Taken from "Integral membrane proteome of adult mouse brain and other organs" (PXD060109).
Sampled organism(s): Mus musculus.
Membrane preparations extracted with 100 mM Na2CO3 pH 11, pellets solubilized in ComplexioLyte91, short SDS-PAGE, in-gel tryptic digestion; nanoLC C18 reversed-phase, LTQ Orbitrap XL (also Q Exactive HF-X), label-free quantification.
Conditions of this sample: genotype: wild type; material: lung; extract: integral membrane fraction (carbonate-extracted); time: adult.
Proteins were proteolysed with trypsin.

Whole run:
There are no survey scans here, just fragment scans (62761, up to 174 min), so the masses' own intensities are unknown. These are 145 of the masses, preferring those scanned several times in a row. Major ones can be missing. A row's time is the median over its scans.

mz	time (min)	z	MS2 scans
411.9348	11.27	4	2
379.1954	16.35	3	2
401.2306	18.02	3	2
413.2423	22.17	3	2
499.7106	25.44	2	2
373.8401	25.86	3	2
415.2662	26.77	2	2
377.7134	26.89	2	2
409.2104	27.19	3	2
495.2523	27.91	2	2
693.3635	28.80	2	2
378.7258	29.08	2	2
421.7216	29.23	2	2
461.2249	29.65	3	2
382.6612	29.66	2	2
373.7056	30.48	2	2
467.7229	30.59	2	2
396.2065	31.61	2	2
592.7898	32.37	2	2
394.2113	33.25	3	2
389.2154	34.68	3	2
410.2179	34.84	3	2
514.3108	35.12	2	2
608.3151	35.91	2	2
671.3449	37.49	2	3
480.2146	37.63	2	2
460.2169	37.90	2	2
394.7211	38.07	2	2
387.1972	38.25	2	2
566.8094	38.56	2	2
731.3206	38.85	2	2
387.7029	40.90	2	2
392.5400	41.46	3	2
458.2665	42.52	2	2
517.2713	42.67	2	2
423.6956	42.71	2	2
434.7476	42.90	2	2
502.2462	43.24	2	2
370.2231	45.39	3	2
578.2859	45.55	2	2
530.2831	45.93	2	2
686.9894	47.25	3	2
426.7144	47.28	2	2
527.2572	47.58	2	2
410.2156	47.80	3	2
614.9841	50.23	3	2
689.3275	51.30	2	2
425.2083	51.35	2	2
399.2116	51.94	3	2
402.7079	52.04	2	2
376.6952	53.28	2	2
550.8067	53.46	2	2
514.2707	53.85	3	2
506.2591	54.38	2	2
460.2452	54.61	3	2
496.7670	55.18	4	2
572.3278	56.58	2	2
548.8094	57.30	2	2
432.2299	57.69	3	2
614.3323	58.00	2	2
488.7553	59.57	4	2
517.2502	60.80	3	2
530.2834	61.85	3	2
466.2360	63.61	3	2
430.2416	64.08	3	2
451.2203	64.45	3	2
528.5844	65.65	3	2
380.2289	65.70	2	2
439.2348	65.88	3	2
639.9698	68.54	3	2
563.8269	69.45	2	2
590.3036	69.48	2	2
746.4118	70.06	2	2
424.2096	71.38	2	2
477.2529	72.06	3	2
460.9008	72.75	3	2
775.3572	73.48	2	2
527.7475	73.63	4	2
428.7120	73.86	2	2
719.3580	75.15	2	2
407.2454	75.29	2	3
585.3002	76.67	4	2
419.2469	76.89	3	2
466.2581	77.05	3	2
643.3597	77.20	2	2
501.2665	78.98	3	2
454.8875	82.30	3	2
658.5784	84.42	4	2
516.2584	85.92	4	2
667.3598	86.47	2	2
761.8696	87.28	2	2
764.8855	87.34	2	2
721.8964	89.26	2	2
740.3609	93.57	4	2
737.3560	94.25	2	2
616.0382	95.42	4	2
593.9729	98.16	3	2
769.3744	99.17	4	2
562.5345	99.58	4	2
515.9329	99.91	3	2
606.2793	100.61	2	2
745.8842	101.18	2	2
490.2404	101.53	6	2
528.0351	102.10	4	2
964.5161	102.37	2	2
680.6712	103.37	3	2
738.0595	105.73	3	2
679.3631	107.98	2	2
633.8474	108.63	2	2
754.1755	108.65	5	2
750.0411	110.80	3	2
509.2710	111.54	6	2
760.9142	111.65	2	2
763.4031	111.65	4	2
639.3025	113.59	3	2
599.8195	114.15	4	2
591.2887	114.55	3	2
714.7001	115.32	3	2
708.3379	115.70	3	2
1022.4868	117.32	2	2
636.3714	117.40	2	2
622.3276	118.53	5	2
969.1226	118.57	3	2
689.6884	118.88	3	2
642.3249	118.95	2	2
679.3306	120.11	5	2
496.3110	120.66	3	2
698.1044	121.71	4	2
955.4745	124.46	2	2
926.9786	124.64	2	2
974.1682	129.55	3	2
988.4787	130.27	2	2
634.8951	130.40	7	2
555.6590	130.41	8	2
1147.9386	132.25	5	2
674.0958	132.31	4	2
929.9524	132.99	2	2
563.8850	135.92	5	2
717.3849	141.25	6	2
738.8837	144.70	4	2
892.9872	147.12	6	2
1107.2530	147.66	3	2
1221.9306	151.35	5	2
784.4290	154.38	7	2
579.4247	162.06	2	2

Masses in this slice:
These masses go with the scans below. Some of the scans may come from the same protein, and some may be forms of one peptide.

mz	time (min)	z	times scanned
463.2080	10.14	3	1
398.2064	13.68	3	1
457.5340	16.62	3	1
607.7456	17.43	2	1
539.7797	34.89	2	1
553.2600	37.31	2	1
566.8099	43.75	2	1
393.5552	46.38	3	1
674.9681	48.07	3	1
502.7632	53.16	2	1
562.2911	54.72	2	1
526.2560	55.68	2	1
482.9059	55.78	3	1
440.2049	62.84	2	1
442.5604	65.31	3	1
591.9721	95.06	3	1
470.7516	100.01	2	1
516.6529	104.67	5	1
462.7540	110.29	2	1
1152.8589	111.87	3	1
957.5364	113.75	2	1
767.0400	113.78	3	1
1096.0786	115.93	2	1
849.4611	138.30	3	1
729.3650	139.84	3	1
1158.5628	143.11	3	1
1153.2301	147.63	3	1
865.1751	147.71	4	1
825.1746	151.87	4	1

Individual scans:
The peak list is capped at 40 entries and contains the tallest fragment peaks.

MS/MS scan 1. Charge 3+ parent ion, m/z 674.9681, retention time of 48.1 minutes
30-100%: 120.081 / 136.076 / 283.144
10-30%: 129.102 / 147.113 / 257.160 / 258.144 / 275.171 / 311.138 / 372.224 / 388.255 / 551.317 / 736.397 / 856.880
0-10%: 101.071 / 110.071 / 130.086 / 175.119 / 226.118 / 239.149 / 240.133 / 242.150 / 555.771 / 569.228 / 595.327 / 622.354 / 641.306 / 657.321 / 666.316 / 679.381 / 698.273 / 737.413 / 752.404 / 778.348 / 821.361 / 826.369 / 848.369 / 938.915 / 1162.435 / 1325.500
Rank 1: FYASSGEHEKC(+47.98)GQYIQK, 0.80
Protein: Myoferlin (Myof, Q69ZN7), if the peptide is right
What each peak is:
* 101.071 = Q immonium
* 110.071 = H immonium
* 120.081 = F immonium
* 129.102 = y1-H2O
* 130.086 = y1-NH3
* 136.076 = Y immonium
* 147.113 = y1
* 242.150 = IQ internal
* 257.160 = y2-H2O
* 258.144 = y2-NH3
* 275.171 = y2
* 283.144 = a2
* 311.138 = b2
* 388.255 = y3
* 551.317 = y4
* 679.381 = y5
* 736.397 = y6
* 821.361 = y14^2
* 848.369 = y15-NH3^2
* 856.880 = y15^2

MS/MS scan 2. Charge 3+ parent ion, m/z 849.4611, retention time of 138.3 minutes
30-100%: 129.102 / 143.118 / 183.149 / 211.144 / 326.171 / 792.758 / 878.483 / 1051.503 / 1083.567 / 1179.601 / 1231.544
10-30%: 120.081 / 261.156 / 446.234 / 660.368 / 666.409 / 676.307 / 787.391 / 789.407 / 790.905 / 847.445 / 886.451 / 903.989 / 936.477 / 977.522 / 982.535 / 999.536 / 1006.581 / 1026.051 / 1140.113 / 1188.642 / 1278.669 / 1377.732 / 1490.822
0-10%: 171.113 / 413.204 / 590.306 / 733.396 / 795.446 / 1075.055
Rank 1: GIPLDSSSSLVIVVKDFETIGQNK, 0.99
Protein: Myoferlin (Myof, Q69ZN7)
What each peak is:
* 120.081 = F immonium
* 129.102 = y1-H2O
* 143.118 = a2
* 171.113 = b2
* 183.149 = IP-CO internal
* 211.144 = IP internal
* 261.156 = y2
* 326.171 = PLD internal
* 413.204 = PLDS internal
* 446.234 = y4
* 590.306 = y10^2
* 660.368 = y6
* 789.407 = y7
* 792.758 = y22^3
* 795.446 = y14^2
* 936.477 = y8
* 982.535 = y18^2
* 1026.051 = y19^2
* 1051.503 = y9
* 1075.055 = y20-NH3^2
* 1083.567 = y20^2
* 1140.113 = y21^2
* 1179.601 = y10
* 1188.642 = y22^2
* 1278.669 = y11
* 1377.732 = y12
* 1490.822 = y13

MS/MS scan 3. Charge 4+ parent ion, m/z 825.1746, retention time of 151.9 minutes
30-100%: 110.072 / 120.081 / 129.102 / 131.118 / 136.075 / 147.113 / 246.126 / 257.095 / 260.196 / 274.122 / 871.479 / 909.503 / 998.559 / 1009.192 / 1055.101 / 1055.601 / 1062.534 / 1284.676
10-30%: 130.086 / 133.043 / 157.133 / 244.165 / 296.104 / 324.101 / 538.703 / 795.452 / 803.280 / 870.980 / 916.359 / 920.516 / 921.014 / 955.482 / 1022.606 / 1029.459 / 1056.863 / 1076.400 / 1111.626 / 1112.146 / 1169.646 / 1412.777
Rank 1: IC(+57.02)YEEDEHILGVVGGTLKDFLNSFSTLLK, 0.99
Protein: Guanylate cyclase soluble subunit alpha-1 (Gucy1a1, Q9ERL9)
What each peak is:
* 110.072 = H immonium
* 120.081 = F immonium
* 129.102 = y1-H2O
* 130.086 = y1-NH3
* 133.043 = C(cam) immonium
* 136.075 = Y immonium
* 147.113 = y1
* 246.126 = a2
* 260.196 = y2
* 274.122 = b2
* 296.104 = C(+57.02)Y-CO internal
* 324.101 = C(+57.02)Y internal
* 538.703 = b8^2
* 870.980 = y16^2
* 871.479 = y16^2 13C
* 909.503 = y8
* 920.516 = y17^2
* 921.014 = y17^2 13C
* 998.559 = y19^2
* 1055.101 = y20^2
* 1055.601 = y20^2 13C
* 1076.400 = b8
* 1169.646 = y10
* 1284.676 = y11
* 1412.777 = y12

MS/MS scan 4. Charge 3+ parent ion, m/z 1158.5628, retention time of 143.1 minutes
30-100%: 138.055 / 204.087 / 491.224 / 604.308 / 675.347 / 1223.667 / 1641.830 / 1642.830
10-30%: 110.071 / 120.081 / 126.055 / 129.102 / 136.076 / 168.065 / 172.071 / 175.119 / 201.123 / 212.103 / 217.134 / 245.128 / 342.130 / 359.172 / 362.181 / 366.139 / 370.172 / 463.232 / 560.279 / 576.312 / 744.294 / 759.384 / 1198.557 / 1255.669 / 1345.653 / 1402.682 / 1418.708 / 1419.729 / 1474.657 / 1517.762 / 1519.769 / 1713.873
Rank 1: GNNPFFDELFFYNVHITPSELM(+15.99)DEIISIR, 0.60
Protein: Myoferlin (Myof, Q69ZN7), if the peptide is right
What each peak is:
* 110.071 = H immonium
* 120.081 = F immonium
* 136.076 = Y immonium
* 172.071 = b2
* 175.119 = y1
* 359.172 = NPF internal
* 366.139 = b4-NH3
* 1418.708 = y12
* 1474.657 = b12-NH3
* 1519.769 = y13
* 1642.830 = y27-H2O^2

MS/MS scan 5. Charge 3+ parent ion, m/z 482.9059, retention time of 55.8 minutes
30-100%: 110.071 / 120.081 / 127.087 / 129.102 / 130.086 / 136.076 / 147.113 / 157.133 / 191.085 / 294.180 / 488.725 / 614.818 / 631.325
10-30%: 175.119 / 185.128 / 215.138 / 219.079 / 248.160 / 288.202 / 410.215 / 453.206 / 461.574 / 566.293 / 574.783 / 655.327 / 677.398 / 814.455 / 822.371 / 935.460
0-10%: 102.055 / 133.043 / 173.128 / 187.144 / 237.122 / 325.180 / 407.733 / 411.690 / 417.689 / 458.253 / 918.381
Rank 1: M(+15.99)APSETHGAAAIFK, 0.99
Protein: Myoferlin (Myof, Q69ZN7)
What each peak is:
* 102.055 = E immonium
* 110.071 = H immonium
* 120.081 = F immonium
* 129.102 = y1-H2O
* 130.086 = y1-NH3
* 147.113 = y1
* 157.133 = AI-CO internal
* 185.128 = AI internal
* 191.085 = a2
* 219.079 = b2
* 294.180 = y2
* 407.733 = y8^2
* 410.215 = y12^3
* 458.253 = y9^2
* 461.574 = parent-CH4SO^3
* 566.293 = y11^2
* 614.818 = y12^2
* 677.398 = y7
* 814.455 = y8

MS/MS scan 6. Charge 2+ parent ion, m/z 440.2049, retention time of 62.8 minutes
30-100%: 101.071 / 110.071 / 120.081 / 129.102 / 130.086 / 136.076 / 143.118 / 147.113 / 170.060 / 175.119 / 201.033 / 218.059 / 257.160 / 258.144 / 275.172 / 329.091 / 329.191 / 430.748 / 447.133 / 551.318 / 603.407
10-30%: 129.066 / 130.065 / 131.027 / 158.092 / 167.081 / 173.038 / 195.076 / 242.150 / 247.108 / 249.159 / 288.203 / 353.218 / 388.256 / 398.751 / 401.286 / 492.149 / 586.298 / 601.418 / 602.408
Rank 1: C(+57.02)GQ(-17.03)YIQK, 0.75
Protein: Myoferlin (Myof, Q69ZN7), if the peptide is right
What each peak is:
* 101.071 = Q immonium
* 129.102 = y1-H2O
* 130.086 = y1-NH3
* 136.076 = Y immonium
* 147.113 = y1
* 218.059 = b2
* 257.160 = y2-H2O
* 258.144 = y2-NH3
* 275.172 = y2
* 329.091 = b3
* 388.256 = y3
* 492.149 = b4
* 551.318 = y4

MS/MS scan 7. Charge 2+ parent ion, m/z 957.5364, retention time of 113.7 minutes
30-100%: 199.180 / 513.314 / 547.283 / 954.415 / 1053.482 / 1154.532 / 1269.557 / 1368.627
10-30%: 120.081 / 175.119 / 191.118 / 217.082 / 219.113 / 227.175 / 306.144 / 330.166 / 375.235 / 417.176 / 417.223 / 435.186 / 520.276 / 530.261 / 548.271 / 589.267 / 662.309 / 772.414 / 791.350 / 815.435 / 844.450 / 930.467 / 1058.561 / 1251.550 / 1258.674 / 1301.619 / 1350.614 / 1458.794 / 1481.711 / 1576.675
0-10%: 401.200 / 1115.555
Rank 1: LIGTATVSLKDLIGDQNR, 0.99
Protein: Myoferlin (Myof, Q69ZN7)
What each peak is:
* 175.119 = y1
* 199.180 = a2
* 227.175 = b2
* 417.223 = y3
* 589.267 = y5
* 815.435 = y7
* 844.450 = y16^2
* 930.467 = y8
* 1058.561 = y9
* 1258.674 = y11
* 1458.794 = y13
Likely interfering peptide: IILDC(+57.02)GEDDLC(+57.02)VPQLR, charge 2, m/z 958.47; its peaks: y4 513.314, y6 772.414, y9 1115.555, y11 1301.619, y13 1576.675

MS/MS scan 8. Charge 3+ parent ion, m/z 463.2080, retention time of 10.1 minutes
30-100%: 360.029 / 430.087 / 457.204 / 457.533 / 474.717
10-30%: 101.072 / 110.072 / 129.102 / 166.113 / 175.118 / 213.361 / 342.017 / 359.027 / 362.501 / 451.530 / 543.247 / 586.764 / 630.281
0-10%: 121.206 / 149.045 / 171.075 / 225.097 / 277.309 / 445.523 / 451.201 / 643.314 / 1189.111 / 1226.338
Rank 1: QSSHC(+57.02)QEAERR, 0.99
Protein: Guanylate cyclase soluble subunit alpha-1 (Gucy1a1, Q9ERL9)
What each peak is:
* 101.072 = a1
* 110.072 = H immonium
* 166.113 = y2^2
* 175.118 = y1
* 225.097 = SH internal
* 362.501 = y8^3
* 457.204 = parent-H2O^3
* 457.533 = parent-NH3^3
* 474.717 = y7^2
* 543.247 = y8^2
* 586.764 = y9^2
* 630.281 = y10^2
* 643.314 = y5-NH3

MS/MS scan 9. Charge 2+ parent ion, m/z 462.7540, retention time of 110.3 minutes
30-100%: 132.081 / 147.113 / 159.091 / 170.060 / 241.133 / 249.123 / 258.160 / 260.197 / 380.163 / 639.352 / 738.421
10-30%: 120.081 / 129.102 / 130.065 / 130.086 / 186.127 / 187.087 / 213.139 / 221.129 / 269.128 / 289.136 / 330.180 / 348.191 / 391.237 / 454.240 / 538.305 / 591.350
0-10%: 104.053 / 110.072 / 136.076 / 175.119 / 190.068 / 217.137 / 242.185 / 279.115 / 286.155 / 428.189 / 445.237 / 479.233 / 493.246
Rank 1: WVTFMLK, 0.99
Protein: Myoferlin (Myof, Q69ZN7)
What each peak is:
* 104.053 = M immonium
* 120.081 = F immonium
* 129.102 = y1-H2O
* 130.086 = y1-NH3
* 147.113 = y1
* 159.091 = W immonium
* 221.129 = TF-CO internal
* 242.185 = y2-H2O
* 249.123 = TF internal
* 258.160 = a2
* 260.197 = y2
* 279.115 = FM internal
* 286.155 = b2
* 330.180 = VTF-H2O internal
* 348.191 = VTF internal
* 380.163 = TFM internal
* 391.237 = y3
* 454.240 = parent-NH3^2
* 479.233 = VTFM internal
* 493.246 = TFML internal
* 538.305 = y4
* 639.352 = y5
* 738.421 = y6

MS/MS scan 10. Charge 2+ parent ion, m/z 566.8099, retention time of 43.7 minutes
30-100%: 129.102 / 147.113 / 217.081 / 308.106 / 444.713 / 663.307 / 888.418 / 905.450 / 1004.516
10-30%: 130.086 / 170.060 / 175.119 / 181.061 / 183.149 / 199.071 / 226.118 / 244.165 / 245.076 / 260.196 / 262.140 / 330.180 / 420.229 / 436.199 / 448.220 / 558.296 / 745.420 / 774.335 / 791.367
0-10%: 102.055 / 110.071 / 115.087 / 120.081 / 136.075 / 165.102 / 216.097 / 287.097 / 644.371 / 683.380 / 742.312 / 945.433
Rank 1: KVC(+57.02)TNIIER, 0.99
Protein: Myoferlin (Myof, Q69ZN7)
What each peak is:
* 102.055 = E immonium
* 175.119 = y1
* 444.713 = y7-NH3^2
* 558.296 = parent-NH3^2
* 644.371 = y5
* 745.420 = y6
* 888.418 = y7-NH3
* 905.450 = y7
* 1004.516 = y8

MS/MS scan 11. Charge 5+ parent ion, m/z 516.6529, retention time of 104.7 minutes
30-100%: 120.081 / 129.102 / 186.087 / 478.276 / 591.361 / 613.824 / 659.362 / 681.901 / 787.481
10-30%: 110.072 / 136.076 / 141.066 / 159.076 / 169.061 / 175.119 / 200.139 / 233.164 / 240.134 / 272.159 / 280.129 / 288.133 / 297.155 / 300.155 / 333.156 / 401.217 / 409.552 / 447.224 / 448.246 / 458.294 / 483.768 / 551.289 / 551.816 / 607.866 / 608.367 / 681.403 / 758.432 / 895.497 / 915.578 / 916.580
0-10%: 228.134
Rank 1: NLM(+15.99)ALDKDSFSDPYAHVSFLHR, 0.90
Protein: Myoferlin (Myof, Q69ZN7)
What each peak is:
* 110.072 = H immonium
* 120.081 = F immonium
* 136.076 = Y immonium
* 175.119 = y1
* 200.139 = a2
* 228.134 = b2
* 300.155 = ALD internal
* 409.552 = y10^3
* 448.246 = y7^2
* 483.768 = y8^2
* 613.824 = y10^2
* 659.362 = y5
* 758.432 = y6
* 895.497 = y7

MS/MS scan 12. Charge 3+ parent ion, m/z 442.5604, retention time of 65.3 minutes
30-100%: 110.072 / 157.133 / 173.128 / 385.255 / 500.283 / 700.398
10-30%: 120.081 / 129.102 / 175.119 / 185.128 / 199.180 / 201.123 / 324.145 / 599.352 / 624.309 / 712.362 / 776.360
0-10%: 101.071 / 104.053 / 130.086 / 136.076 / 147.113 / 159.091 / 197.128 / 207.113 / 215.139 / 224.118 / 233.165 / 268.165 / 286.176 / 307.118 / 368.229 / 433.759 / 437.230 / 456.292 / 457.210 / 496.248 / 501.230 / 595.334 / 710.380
Rank 1: LLWHPVM(+15.99)NGDK, 0.90
Protein: Myoferlin (Myof, Q69ZN7)
What each peak is:
* 104.053 = M immonium
* 110.072 = H immonium
* 129.102 = y1-H2O
* 130.086 = y1-NH3
* 147.113 = y1
* 159.091 = W immonium
* 199.180 = a2
* 385.255 = a3
* 437.230 = LWH internal
* 457.210 = y8^2
* 712.362 = y7-CH4SO
* 776.360 = y7
Likely interfering peptide: AITVDPIR, charge 2, m/z 442.76; its peaks: y1 175.119, b2 185.128, b3 286.176, y4 500.283, y5 599.352, y6 700.398

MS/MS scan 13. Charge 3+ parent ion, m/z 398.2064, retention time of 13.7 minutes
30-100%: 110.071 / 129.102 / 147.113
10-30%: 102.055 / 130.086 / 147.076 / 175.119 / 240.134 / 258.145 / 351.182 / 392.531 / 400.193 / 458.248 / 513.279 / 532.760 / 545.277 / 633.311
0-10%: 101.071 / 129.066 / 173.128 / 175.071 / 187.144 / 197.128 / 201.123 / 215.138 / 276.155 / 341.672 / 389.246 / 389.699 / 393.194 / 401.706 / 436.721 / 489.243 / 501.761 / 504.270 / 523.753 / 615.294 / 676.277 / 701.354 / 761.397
Rank 1: KSSEKEDLEK, 0.99
Protein: Guanylate cyclase soluble subunit alpha-1 (Gucy1a1, Q9ERL9)
What each peak is:
* 102.055 = E immonium
* 129.102 = y1-H2O
* 130.086 = y1-NH3
* 147.113 = y1
* 258.145 = y2-H2O
* 276.155 = y2
* 392.531 = parent-NH3^3
* 436.721 = y7-H2O^2
* 489.243 = y8^2
* 504.270 = y4
* 523.753 = b9^2
* 532.760 = y9^2
* 615.294 = y5-H2O
* 633.311 = y5
* 761.397 = y6

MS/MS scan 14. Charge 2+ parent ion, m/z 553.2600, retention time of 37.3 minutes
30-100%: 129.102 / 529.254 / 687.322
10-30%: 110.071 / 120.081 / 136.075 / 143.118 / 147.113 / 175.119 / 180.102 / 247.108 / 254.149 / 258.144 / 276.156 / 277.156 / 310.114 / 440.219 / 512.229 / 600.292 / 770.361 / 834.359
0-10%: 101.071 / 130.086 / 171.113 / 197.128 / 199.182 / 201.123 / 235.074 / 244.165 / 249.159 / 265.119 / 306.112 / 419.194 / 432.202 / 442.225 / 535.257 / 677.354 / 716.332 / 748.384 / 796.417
Rank 1: ASLM(+15.99)SAPPC(+57.02)R, 0.99
Protein: Myoferlin (Myof, Q69ZN7)
What each peak is:
* 175.119 = y1
* 201.123 = SL internal
* 235.074 = M(+15.99)S internal
* 244.165 = a3
* 254.149 = b3-H2O
* 306.112 = M(+15.99)SA internal
* 419.194 = b4
* 432.202 = y3
* 442.225 = b5-CH4SO
* 512.229 = y4-NH3
* 529.254 = y4
* 600.292 = y5
* 687.322 = y6
* 770.361 = y7-CH4SO
* 834.359 = y7

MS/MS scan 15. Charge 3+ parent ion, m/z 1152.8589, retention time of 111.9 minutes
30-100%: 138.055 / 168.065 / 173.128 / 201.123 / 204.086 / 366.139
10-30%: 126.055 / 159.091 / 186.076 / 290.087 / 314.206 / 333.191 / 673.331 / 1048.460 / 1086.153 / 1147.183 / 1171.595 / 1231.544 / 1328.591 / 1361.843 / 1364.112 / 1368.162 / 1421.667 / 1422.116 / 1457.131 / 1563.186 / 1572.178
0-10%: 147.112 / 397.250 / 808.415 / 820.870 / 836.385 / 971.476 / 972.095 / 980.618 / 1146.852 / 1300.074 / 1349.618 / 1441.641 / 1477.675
Rank 1: SLLTEADAGHTEFTDEVYQNENRYPGGEWK, 0.90
Protein: Myoferlin (Myof, Q69ZN7)
What each peak is:
* 147.112 = y1
* 159.091 = W immonium
* 173.128 = a2
* 201.123 = b2
* 314.206 = b3
* 333.191 = y2
* 673.331 = y6
* 820.870 = y13^2
* 836.385 = y7
* 1048.460 = y27^3
* 1086.153 = y28^3
* 1146.852 = parent-H2O^3
* 1147.183 = parent-NH3^3
* 1231.544 = y20^2
* 1300.074 = y21^2
* 1328.591 = y22^2
* 1349.618 = y11
* 1364.112 = y23^2
* 1457.131 = y25^2
* 1477.675 = y12
* 1563.186 = y27-H2O^2
* 1572.178 = y27^2

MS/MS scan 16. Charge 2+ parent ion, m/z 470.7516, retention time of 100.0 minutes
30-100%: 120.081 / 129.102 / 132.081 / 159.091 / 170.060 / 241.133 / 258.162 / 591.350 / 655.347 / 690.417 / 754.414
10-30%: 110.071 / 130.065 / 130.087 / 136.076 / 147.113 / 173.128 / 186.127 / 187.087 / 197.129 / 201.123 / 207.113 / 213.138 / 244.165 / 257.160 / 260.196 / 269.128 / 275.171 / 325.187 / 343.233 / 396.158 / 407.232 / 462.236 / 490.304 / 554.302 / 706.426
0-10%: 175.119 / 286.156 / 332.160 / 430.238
Relative to scan 9, this peptide measures about 16.00 Da heavier. The peaks in common include scan 9's b2, y1 and y2. Moved by the same mass: that scan's y3 to 407.232, y4 to 554.302, y5 to 655.347, y6 to 754.414.
Rank 1: WVTFM(+15.99)LK, 0.99
Protein: Myoferlin (Myof, Q69ZN7)
What each peak is:
* 120.081 = F immonium
* 129.102 = y1-H2O
* 130.087 = y1-NH3
* 147.113 = y1
* 159.091 = W immonium
* 258.162 = a2
* 260.196 = y2
* 286.156 = b2
* 343.233 = y3-CH4SO
* 396.158 = TFM(+15.99) internal
* 407.232 = y3
* 462.236 = parent-NH3^2
* 490.304 = y4-CH4SO
* 554.302 = y4
* 591.350 = y5-CH4SO
* 655.347 = y5
* 690.417 = y6-CH4SO
* 754.414 = y6

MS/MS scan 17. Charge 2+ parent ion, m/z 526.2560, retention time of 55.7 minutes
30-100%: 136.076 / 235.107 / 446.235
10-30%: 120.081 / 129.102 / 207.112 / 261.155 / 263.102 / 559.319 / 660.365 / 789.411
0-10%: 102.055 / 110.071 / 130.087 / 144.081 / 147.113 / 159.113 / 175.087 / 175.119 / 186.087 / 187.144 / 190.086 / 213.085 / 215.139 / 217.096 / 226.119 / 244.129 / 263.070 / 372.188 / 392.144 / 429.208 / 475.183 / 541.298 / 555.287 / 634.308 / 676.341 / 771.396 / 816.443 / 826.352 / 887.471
Compared with scan 2, this peptide measures about 1494.86 Da lighter. Recurring here: that scan's y2, y4, y6 and y7.
Rank 1: DFETIGQNK, 0.99
Protein: Myoferlin (Myof, Q69ZN7)
What each peak is:
* 102.055 = E immonium
* 120.081 = F immonium
* 129.102 = y1-H2O
* 130.087 = y1-NH3
* 147.113 = y1
* 186.087 = GQ internal
* 187.144 = TI-CO internal
* 215.139 = TI internal
* 235.107 = a2
* 244.129 = y2-NH3
* 261.155 = y2
* 263.102 = b2
* 372.188 = y3-NH3
* 392.144 = b3
* 429.208 = y4-NH3
* 446.235 = y4
* 475.183 = b4-H2O
* 559.319 = y5
* 660.365 = y6
* 771.396 = y7-H2O
* 789.411 = y7

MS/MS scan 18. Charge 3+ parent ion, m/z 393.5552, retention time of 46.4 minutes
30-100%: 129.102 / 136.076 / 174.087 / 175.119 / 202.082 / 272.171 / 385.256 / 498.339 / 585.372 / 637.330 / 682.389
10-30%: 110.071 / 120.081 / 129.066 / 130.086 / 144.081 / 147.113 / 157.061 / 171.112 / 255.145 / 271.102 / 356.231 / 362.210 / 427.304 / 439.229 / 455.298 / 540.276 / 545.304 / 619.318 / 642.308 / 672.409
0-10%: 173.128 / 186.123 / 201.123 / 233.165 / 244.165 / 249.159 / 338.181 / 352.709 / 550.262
Rank 1: KINVSPTTYR, 0.99
Protein: Guanylate cyclase soluble subunit alpha-1 (Gucy1a1, Q9ERL9)
What each peak is:
* 136.076 = Y immonium
* 175.119 = y1
* 338.181 = y2
* 356.231 = b3
* 362.210 = b7-NH3^2
* 427.304 = a4
* 439.229 = y3
* 455.298 = b4
* 540.276 = y4
* 619.318 = y5-H2O
* 637.330 = y5

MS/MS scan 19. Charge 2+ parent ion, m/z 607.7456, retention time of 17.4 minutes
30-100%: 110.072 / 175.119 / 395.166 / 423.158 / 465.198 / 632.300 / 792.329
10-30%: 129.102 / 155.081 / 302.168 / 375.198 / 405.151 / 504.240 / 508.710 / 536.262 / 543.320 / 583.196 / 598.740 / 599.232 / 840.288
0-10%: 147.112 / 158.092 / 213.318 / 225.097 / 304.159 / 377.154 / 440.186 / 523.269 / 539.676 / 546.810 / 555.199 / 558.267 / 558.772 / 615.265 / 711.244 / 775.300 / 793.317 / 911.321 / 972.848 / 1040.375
Rank 1: (-17.03)-QSSHC(+57.02)QEAER, 0.99
Protein: Guanylate cyclase soluble subunit alpha-1 (Gucy1a1, Q9ERL9)
What each peak is:
* 110.072 = H immonium
* 158.092 = y1-NH3
* 175.119 = y1
* 225.097 = SH internal
* 304.159 = y2
* 375.198 = y3
* 395.166 = a4
* 405.151 = b4-H2O
* 423.158 = b4
* 465.198 = y7^2
* 504.240 = y4
* 508.710 = y8^2
* 555.199 = a5
* 583.196 = b5
* 598.740 = parent-H2O^2
* 599.232 = parent-NH3^2
* 615.265 = y5-NH3
* 632.300 = y5
* 711.244 = b6
* 775.300 = y6-NH3
* 792.329 = y6
* 840.288 = b7
* 911.321 = b8
* 1040.375 = b9

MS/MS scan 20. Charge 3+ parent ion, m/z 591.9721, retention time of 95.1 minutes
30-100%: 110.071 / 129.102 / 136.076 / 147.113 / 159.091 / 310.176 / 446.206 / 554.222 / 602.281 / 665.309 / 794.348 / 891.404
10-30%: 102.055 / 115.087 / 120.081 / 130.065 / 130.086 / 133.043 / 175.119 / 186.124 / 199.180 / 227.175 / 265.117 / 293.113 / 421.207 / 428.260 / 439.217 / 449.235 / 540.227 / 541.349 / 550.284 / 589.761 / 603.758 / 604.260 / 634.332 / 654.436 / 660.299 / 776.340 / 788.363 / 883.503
Rank 1: KWLLLNDPEDTSSGAK, 0.99
Protein: Myoferlin (Myof, Q69ZN7)
What each peak is:
* 102.055 = E immonium
* 129.102 = y1-H2O
* 130.086 = y1-NH3
* 147.113 = y1
* 159.091 = W immonium
* 428.260 = b3
* 446.206 = y9^2
* 449.235 = y5
* 541.349 = b4
* 550.284 = y6
* 654.436 = b5
* 665.309 = y7
* 776.340 = y8-H2O
* 794.348 = y8
* 883.503 = b7
* 891.404 = y9

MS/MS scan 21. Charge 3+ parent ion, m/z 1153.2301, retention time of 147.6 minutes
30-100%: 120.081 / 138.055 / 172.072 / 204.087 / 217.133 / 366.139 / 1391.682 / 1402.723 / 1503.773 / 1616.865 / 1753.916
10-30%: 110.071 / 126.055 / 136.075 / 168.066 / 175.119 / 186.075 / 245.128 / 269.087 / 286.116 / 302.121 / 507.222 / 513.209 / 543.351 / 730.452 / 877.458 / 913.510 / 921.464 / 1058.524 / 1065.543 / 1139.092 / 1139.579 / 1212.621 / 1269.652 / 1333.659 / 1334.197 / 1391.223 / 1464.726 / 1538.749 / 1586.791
Rank 1: GNNPFFDELFFYNVHITPSELMDEIISIR, 0.90
Protein: Myoferlin (Myof, Q69ZN7)
What each peak is:
* 110.071 = H immonium
* 120.081 = F immonium
* 136.075 = Y immonium
* 172.072 = b2
* 175.119 = y1
* 217.133 = PF-CO internal
* 245.128 = PF internal
* 269.087 = b3-NH3
* 286.116 = b3
* 366.139 = b4-NH3
* 507.222 = PFFD internal
* 513.209 = b5-NH3
* 730.452 = y6
* 877.458 = y15^2
* 1065.543 = y18^2
* 1139.092 = y19^2
* 1212.621 = y20^2
* 1402.723 = y12
* 1464.726 = y24^2
* 1503.773 = y13
* 1586.791 = y26^2
* 1616.865 = y14
* 1753.916 = y15

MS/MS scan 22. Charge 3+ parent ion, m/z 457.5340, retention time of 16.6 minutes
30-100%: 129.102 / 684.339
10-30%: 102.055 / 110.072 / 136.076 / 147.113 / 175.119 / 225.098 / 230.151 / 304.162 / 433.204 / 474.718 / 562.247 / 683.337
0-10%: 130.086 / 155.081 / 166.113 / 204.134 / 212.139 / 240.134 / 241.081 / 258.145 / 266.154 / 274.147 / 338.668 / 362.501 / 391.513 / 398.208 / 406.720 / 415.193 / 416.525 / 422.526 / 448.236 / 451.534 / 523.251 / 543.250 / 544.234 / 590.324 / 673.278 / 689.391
Compared with scan 8, this peptide measures about 17.02 Da lighter. Recurring here: that scan's y1, y2^2, y7^2, y8^2 and y8^3.
Rank 1: (-17.03)-QSSHC(+57.02)QEAERR, 0.99
Protein: Guanylate cyclase soluble subunit alpha-1 (Gucy1a1, Q9ERL9)
What each peak is:
* 102.055 = E immonium
* 110.072 = H immonium
* 166.113 = y2^2
* 175.119 = y1
* 266.154 = y4^2
* 362.501 = y8^3
* 391.513 = y9^3
* 451.534 = parent-H2O^3
* 474.718 = y7^2
* 543.250 = y8^2

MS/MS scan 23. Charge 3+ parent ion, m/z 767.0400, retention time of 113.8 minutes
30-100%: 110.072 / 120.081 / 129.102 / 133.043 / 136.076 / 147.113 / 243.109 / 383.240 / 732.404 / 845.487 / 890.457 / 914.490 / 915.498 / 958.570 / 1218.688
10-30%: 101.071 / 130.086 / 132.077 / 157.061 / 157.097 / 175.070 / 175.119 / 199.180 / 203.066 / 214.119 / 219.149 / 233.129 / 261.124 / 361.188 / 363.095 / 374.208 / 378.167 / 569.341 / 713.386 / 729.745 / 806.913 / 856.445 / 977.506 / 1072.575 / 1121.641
Rank 1: SDC(+57.02)TEFVNQPYLLYSVHVK, 0.99
Protein: Guanylate cyclase soluble subunit alpha-1 (Gucy1a1, Q9ERL9)
What each peak is:
* 101.071 = Q immonium
* 110.072 = H immonium
* 120.081 = F immonium
* 129.102 = y1-H2O
* 130.086 = y1-NH3
* 133.043 = C(cam) immonium
* 136.076 = Y immonium
* 147.113 = y1
* 175.070 = a2
* 203.066 = b2
* 214.119 = VN internal
* 233.129 = PY-CO internal
* 243.109 = NQ internal
* 261.124 = PY internal
* 361.188 = FVN internal
* 363.095 = b3
* 374.208 = PYL internal
* 378.167 = TEF internal
* 383.240 = y3
* 569.341 = y5
* 732.404 = y6
* 845.487 = y7
* 958.570 = y8
* 1121.641 = y9
* 1218.688 = y10

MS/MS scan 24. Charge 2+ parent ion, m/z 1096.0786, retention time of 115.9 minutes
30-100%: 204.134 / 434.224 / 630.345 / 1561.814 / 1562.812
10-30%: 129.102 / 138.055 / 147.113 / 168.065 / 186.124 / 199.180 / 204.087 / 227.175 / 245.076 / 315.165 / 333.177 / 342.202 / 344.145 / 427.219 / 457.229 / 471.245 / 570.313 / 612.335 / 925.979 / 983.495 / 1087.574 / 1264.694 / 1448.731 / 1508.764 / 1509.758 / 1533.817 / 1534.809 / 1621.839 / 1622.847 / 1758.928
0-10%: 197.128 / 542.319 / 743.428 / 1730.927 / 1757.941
Rank 1: LIDEVIEDTRYTLPVTEGK, 0.99
Protein: Myoferlin (Myof, Q69ZN7)
What each peak is:
* 129.102 = y1-H2O
* 147.113 = y1
* 186.124 = y2-H2O
* 197.128 = PV internal
* 199.180 = a2
* 204.134 = y2
* 227.175 = b2
* 245.076 = DE internal
* 315.165 = y3-H2O
* 333.177 = y3
* 342.202 = b3
* 344.145 = DEV internal
* 427.219 = PVTE internal
* 434.224 = y4
* 457.229 = IDEV internal
* 471.245 = b4
* 542.319 = a5
* 570.313 = b5
* 612.335 = y6-H2O
* 630.345 = y6
* 743.428 = y7
* 1087.574 = parent-NH3^2
* 1264.694 = y11
* 1448.731 = b12
* 1508.764 = y13
* 1509.758 = y13 13C
* 1533.817 = a13
* 1534.809 = a13 13C
* 1561.814 = b13
* 1562.812 = b13 13C
* 1621.839 = y14
* 1622.847 = y14 13C
* 1757.941 = b15

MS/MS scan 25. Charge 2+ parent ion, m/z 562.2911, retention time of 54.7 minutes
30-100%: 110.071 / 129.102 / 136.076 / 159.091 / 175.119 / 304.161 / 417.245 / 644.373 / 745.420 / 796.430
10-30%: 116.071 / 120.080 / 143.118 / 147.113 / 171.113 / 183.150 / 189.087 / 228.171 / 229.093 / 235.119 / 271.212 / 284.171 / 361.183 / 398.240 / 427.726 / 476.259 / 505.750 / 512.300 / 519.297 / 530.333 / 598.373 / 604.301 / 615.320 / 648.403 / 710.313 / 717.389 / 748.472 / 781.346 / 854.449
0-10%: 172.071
Relative to scan 10, this peptide measures about 9.04 Da lighter. The peaks in common include that scan's y1, y5 and y6.
Rank 1: KVC(+47.98)TNIIER, 0.90
Protein: Myoferlin (Myof, Q69ZN7)
What each peak is:
* 175.119 = y1
* 228.171 = b2
* 304.161 = y2
* 417.245 = y3
* 530.333 = y4
* 644.373 = y5
* 745.420 = y6

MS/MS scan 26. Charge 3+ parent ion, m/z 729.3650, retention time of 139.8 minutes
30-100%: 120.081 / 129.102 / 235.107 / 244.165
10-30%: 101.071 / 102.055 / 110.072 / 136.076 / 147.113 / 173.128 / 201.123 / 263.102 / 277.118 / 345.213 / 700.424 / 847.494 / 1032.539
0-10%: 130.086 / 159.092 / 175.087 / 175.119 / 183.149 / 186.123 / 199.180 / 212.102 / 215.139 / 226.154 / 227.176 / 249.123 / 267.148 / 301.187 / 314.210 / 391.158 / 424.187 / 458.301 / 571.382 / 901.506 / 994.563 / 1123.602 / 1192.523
Rank 1: DFQGKPNFEEFFEILTPK, 0.99
Protein: Guanylate cyclase soluble subunit alpha-1 (Gucy1a1, Q9ERL9)
What each peak is:
* 101.071 = Q immonium
* 102.055 = E immonium
* 120.081 = F immonium
* 129.102 = y1-H2O
* 130.086 = y1-NH3
* 147.113 = y1
* 186.123 = GK internal
* 199.180 = IL-CO internal
* 212.102 = PN internal
* 215.139 = LT internal
* 226.154 = y2-H2O
* 227.176 = IL internal
* 235.107 = a2
* 244.165 = y2
* 249.123 = FE-CO internal
* 263.102 = b2
* 277.118 = FE internal
* 345.213 = y3
* 391.158 = b3
* 424.187 = EFF internal
* 458.301 = y4
* 571.382 = y5
* 700.424 = y6
* 847.494 = y7
* 994.563 = y8
* 1123.602 = y9
* 1192.523 = b10

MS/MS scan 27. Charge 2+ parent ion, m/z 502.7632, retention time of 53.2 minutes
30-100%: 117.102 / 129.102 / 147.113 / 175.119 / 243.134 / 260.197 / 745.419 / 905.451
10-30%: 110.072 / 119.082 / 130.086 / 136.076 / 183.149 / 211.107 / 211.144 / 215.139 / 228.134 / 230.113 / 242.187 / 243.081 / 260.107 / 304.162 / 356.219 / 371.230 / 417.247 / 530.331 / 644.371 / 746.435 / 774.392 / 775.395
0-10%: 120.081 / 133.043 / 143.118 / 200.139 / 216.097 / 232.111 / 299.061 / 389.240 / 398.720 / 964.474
Against scan 10, the neutral mass is about 128.09 Da lighter. Shared peaks include that scan's y1, y5, y6 and y7.
Rank 1: VC(+57.02)TNIIER, 0.99
Protein: Myoferlin (Myof, Q69ZN7)
What each peak is:
* 133.043 = C(cam) immonium
* 175.119 = y1
* 232.111 = a2
* 260.107 = b2
* 304.162 = y2
* 356.219 = IIE internal
* 417.247 = y3
* 530.331 = y4
* 644.371 = y5
* 745.419 = y6
* 905.451 = y7

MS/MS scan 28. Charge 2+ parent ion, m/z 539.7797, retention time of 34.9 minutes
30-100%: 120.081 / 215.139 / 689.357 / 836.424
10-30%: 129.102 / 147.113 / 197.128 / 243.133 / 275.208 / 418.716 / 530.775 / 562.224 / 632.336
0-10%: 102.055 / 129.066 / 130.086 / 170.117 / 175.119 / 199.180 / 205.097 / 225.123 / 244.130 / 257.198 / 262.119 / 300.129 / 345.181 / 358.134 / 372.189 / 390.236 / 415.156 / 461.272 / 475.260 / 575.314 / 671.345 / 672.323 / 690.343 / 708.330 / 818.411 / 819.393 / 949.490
Rank 1: EIFGGNADKK, 0.99
Protein: Myoferlin (Myof, Q69ZN7)
What each peak is:
* 102.055 = a1
* 120.081 = F immonium
* 129.102 = y1-H2O
* 130.086 = y1-NH3
* 147.113 = y1
* 205.097 = FG internal
* 215.139 = a2
* 225.123 = b2-H2O
* 243.133 = b2
* 244.130 = DK internal
* 257.198 = y2-H2O
* 262.119 = FGG internal
* 275.208 = y2
* 300.129 = GGNA internal
* 345.181 = y7^2
* 358.134 = GNAD internal
* 372.189 = b3-H2O
* 390.236 = y3
* 418.716 = y8^2
* 461.272 = y4
* 475.260 = y9^2
* 530.775 = parent-H2O^2
* 575.314 = y5
* 632.336 = y6
* 671.345 = y7-H2O
* 689.357 = y7
* 818.411 = y8-H2O
* 819.393 = y8-NH3
* 836.424 = y8

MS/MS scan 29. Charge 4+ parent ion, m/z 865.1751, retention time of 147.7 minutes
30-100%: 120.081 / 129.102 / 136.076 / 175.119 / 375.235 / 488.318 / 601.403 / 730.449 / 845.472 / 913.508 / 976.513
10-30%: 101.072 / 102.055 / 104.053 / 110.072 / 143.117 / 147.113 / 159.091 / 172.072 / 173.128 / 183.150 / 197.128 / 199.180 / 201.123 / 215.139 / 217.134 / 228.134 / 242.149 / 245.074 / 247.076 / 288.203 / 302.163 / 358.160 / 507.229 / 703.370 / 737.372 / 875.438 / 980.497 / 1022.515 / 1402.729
Same neutral mass as scan 21, in a different charge state and at about the same time. Recurring here: that scan's b2, y1, y6 and y12.
Rank 1: GNNPFFDELFFYNVHITPSELMDEIISIR, 0.90
Protein: Myoferlin (Myof, Q69ZN7)
What each peak is:
* 102.055 = E immonium
* 104.053 = M immonium
* 110.072 = H immonium
* 120.081 = F immonium
* 136.076 = Y immonium
* 172.072 = b2
* 173.128 = IS-CO internal
* 175.119 = y1
* 197.128 = IT-H2O internal
* 201.123 = IS internal
* 215.139 = IT internal
* 247.076 = MD internal
* 288.203 = y2
* 358.160 = DEL internal
* 375.235 = y3
* 488.318 = y4
* 601.403 = y5
* 730.449 = y6
* 845.472 = y7
* 976.513 = y8
* 1402.729 = y12

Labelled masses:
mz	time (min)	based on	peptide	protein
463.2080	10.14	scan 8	QSSHC(+57.02)QEAERR	Gucy1a1
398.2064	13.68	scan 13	KSSEKEDLEK	Gucy1a1
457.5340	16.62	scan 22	(-17.03)-QSSHC(+57.02)QEAERR	Gucy1a1
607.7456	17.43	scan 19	(-17.03)-QSSHC(+57.02)QEAER	Gucy1a1
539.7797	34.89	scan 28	EIFGGNADKK	Myof
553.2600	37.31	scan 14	ASLM(+15.99)SAPPC(+57.02)R	Myof
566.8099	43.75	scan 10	KVC(+57.02)TNIIER	Myof
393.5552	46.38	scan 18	KINVSPTTYR	Gucy1a1
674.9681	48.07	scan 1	FYASSGEHEKC(+47.98)GQYIQK (uncertain)	Myof, if the peptide is right
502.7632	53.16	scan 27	VC(+57.02)TNIIER	Myof
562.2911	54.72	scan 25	KVC(+47.98)TNIIER	Myof
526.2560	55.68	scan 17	DFETIGQNK	Myof
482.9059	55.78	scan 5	M(+15.99)APSETHGAAAIFK	Myof
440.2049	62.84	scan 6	C(+57.02)GQ(-17.03)YIQK (uncertain)	Myof, if the peptide is right
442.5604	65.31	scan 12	LLWHPVM(+15.99)NGDK	Myof
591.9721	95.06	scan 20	KWLLLNDPEDTSSGAK	Myof
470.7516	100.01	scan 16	WVTFM(+15.99)LK	Myof
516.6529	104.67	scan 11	NLM(+15.99)ALDKDSFSDPYAHVSFLHR	Myof
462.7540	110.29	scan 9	WVTFMLK	Myof
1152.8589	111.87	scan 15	SLLTEADAGHTEFTDEVYQNENRYPGGEWK	Myof
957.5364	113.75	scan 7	LIGTATVSLKDLIGDQNR	Myof
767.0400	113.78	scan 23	SDC(+57.02)TEFVNQPYLLYSVHVK	Gucy1a1
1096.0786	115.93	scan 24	LIDEVIEDTRYTLPVTEGK	Myof
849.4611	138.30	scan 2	GIPLDSSSSLVIVVKDFETIGQNK	Myof
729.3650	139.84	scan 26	DFQGKPNFEEFFEILTPK	Gucy1a1
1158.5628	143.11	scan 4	GNNPFFDELFFYNVHITPSELM(+15.99)DEIISIR (uncertain)	Myof, if the peptide is right
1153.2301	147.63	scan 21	GNNPFFDELFFYNVHITPSELMDEIISIR	Myof
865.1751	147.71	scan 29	GNNPFFDELFFYNVHITPSELMDEIISIR	Myof
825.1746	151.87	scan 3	IC(+57.02)YEEDEHILGVVGGTLKDFLNSFSTLLK	Gucy1a1

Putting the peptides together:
- Scans 2, 5, 7, 9, 10, 11, 12, 14, 15, 16, 17, 20, 21, 24, 25, 27, 28 and 29: 15 peptides of Myoferlin (Myof, Q69ZN7). These scans cover residues 56-97, 236-264, 298-313, 357-363, 383-392, 407-415, 681-699, 905-934, 1067-1080, 1137-1158, 1235-1245 and 1404-1413 of its 2048 residues. Scans 1, 4 and 6 may belong here too.
- Scans 3, 8, 13, 18, 19, 22, 23 and 26: 7 peptides of Guanylate cyclase soluble subunit alpha-1 (Gucy1a1, Q9ERL9). These scans cover residues 107-116, 143-182, 242-260, 313-330 and 615-624 of its 691 residues.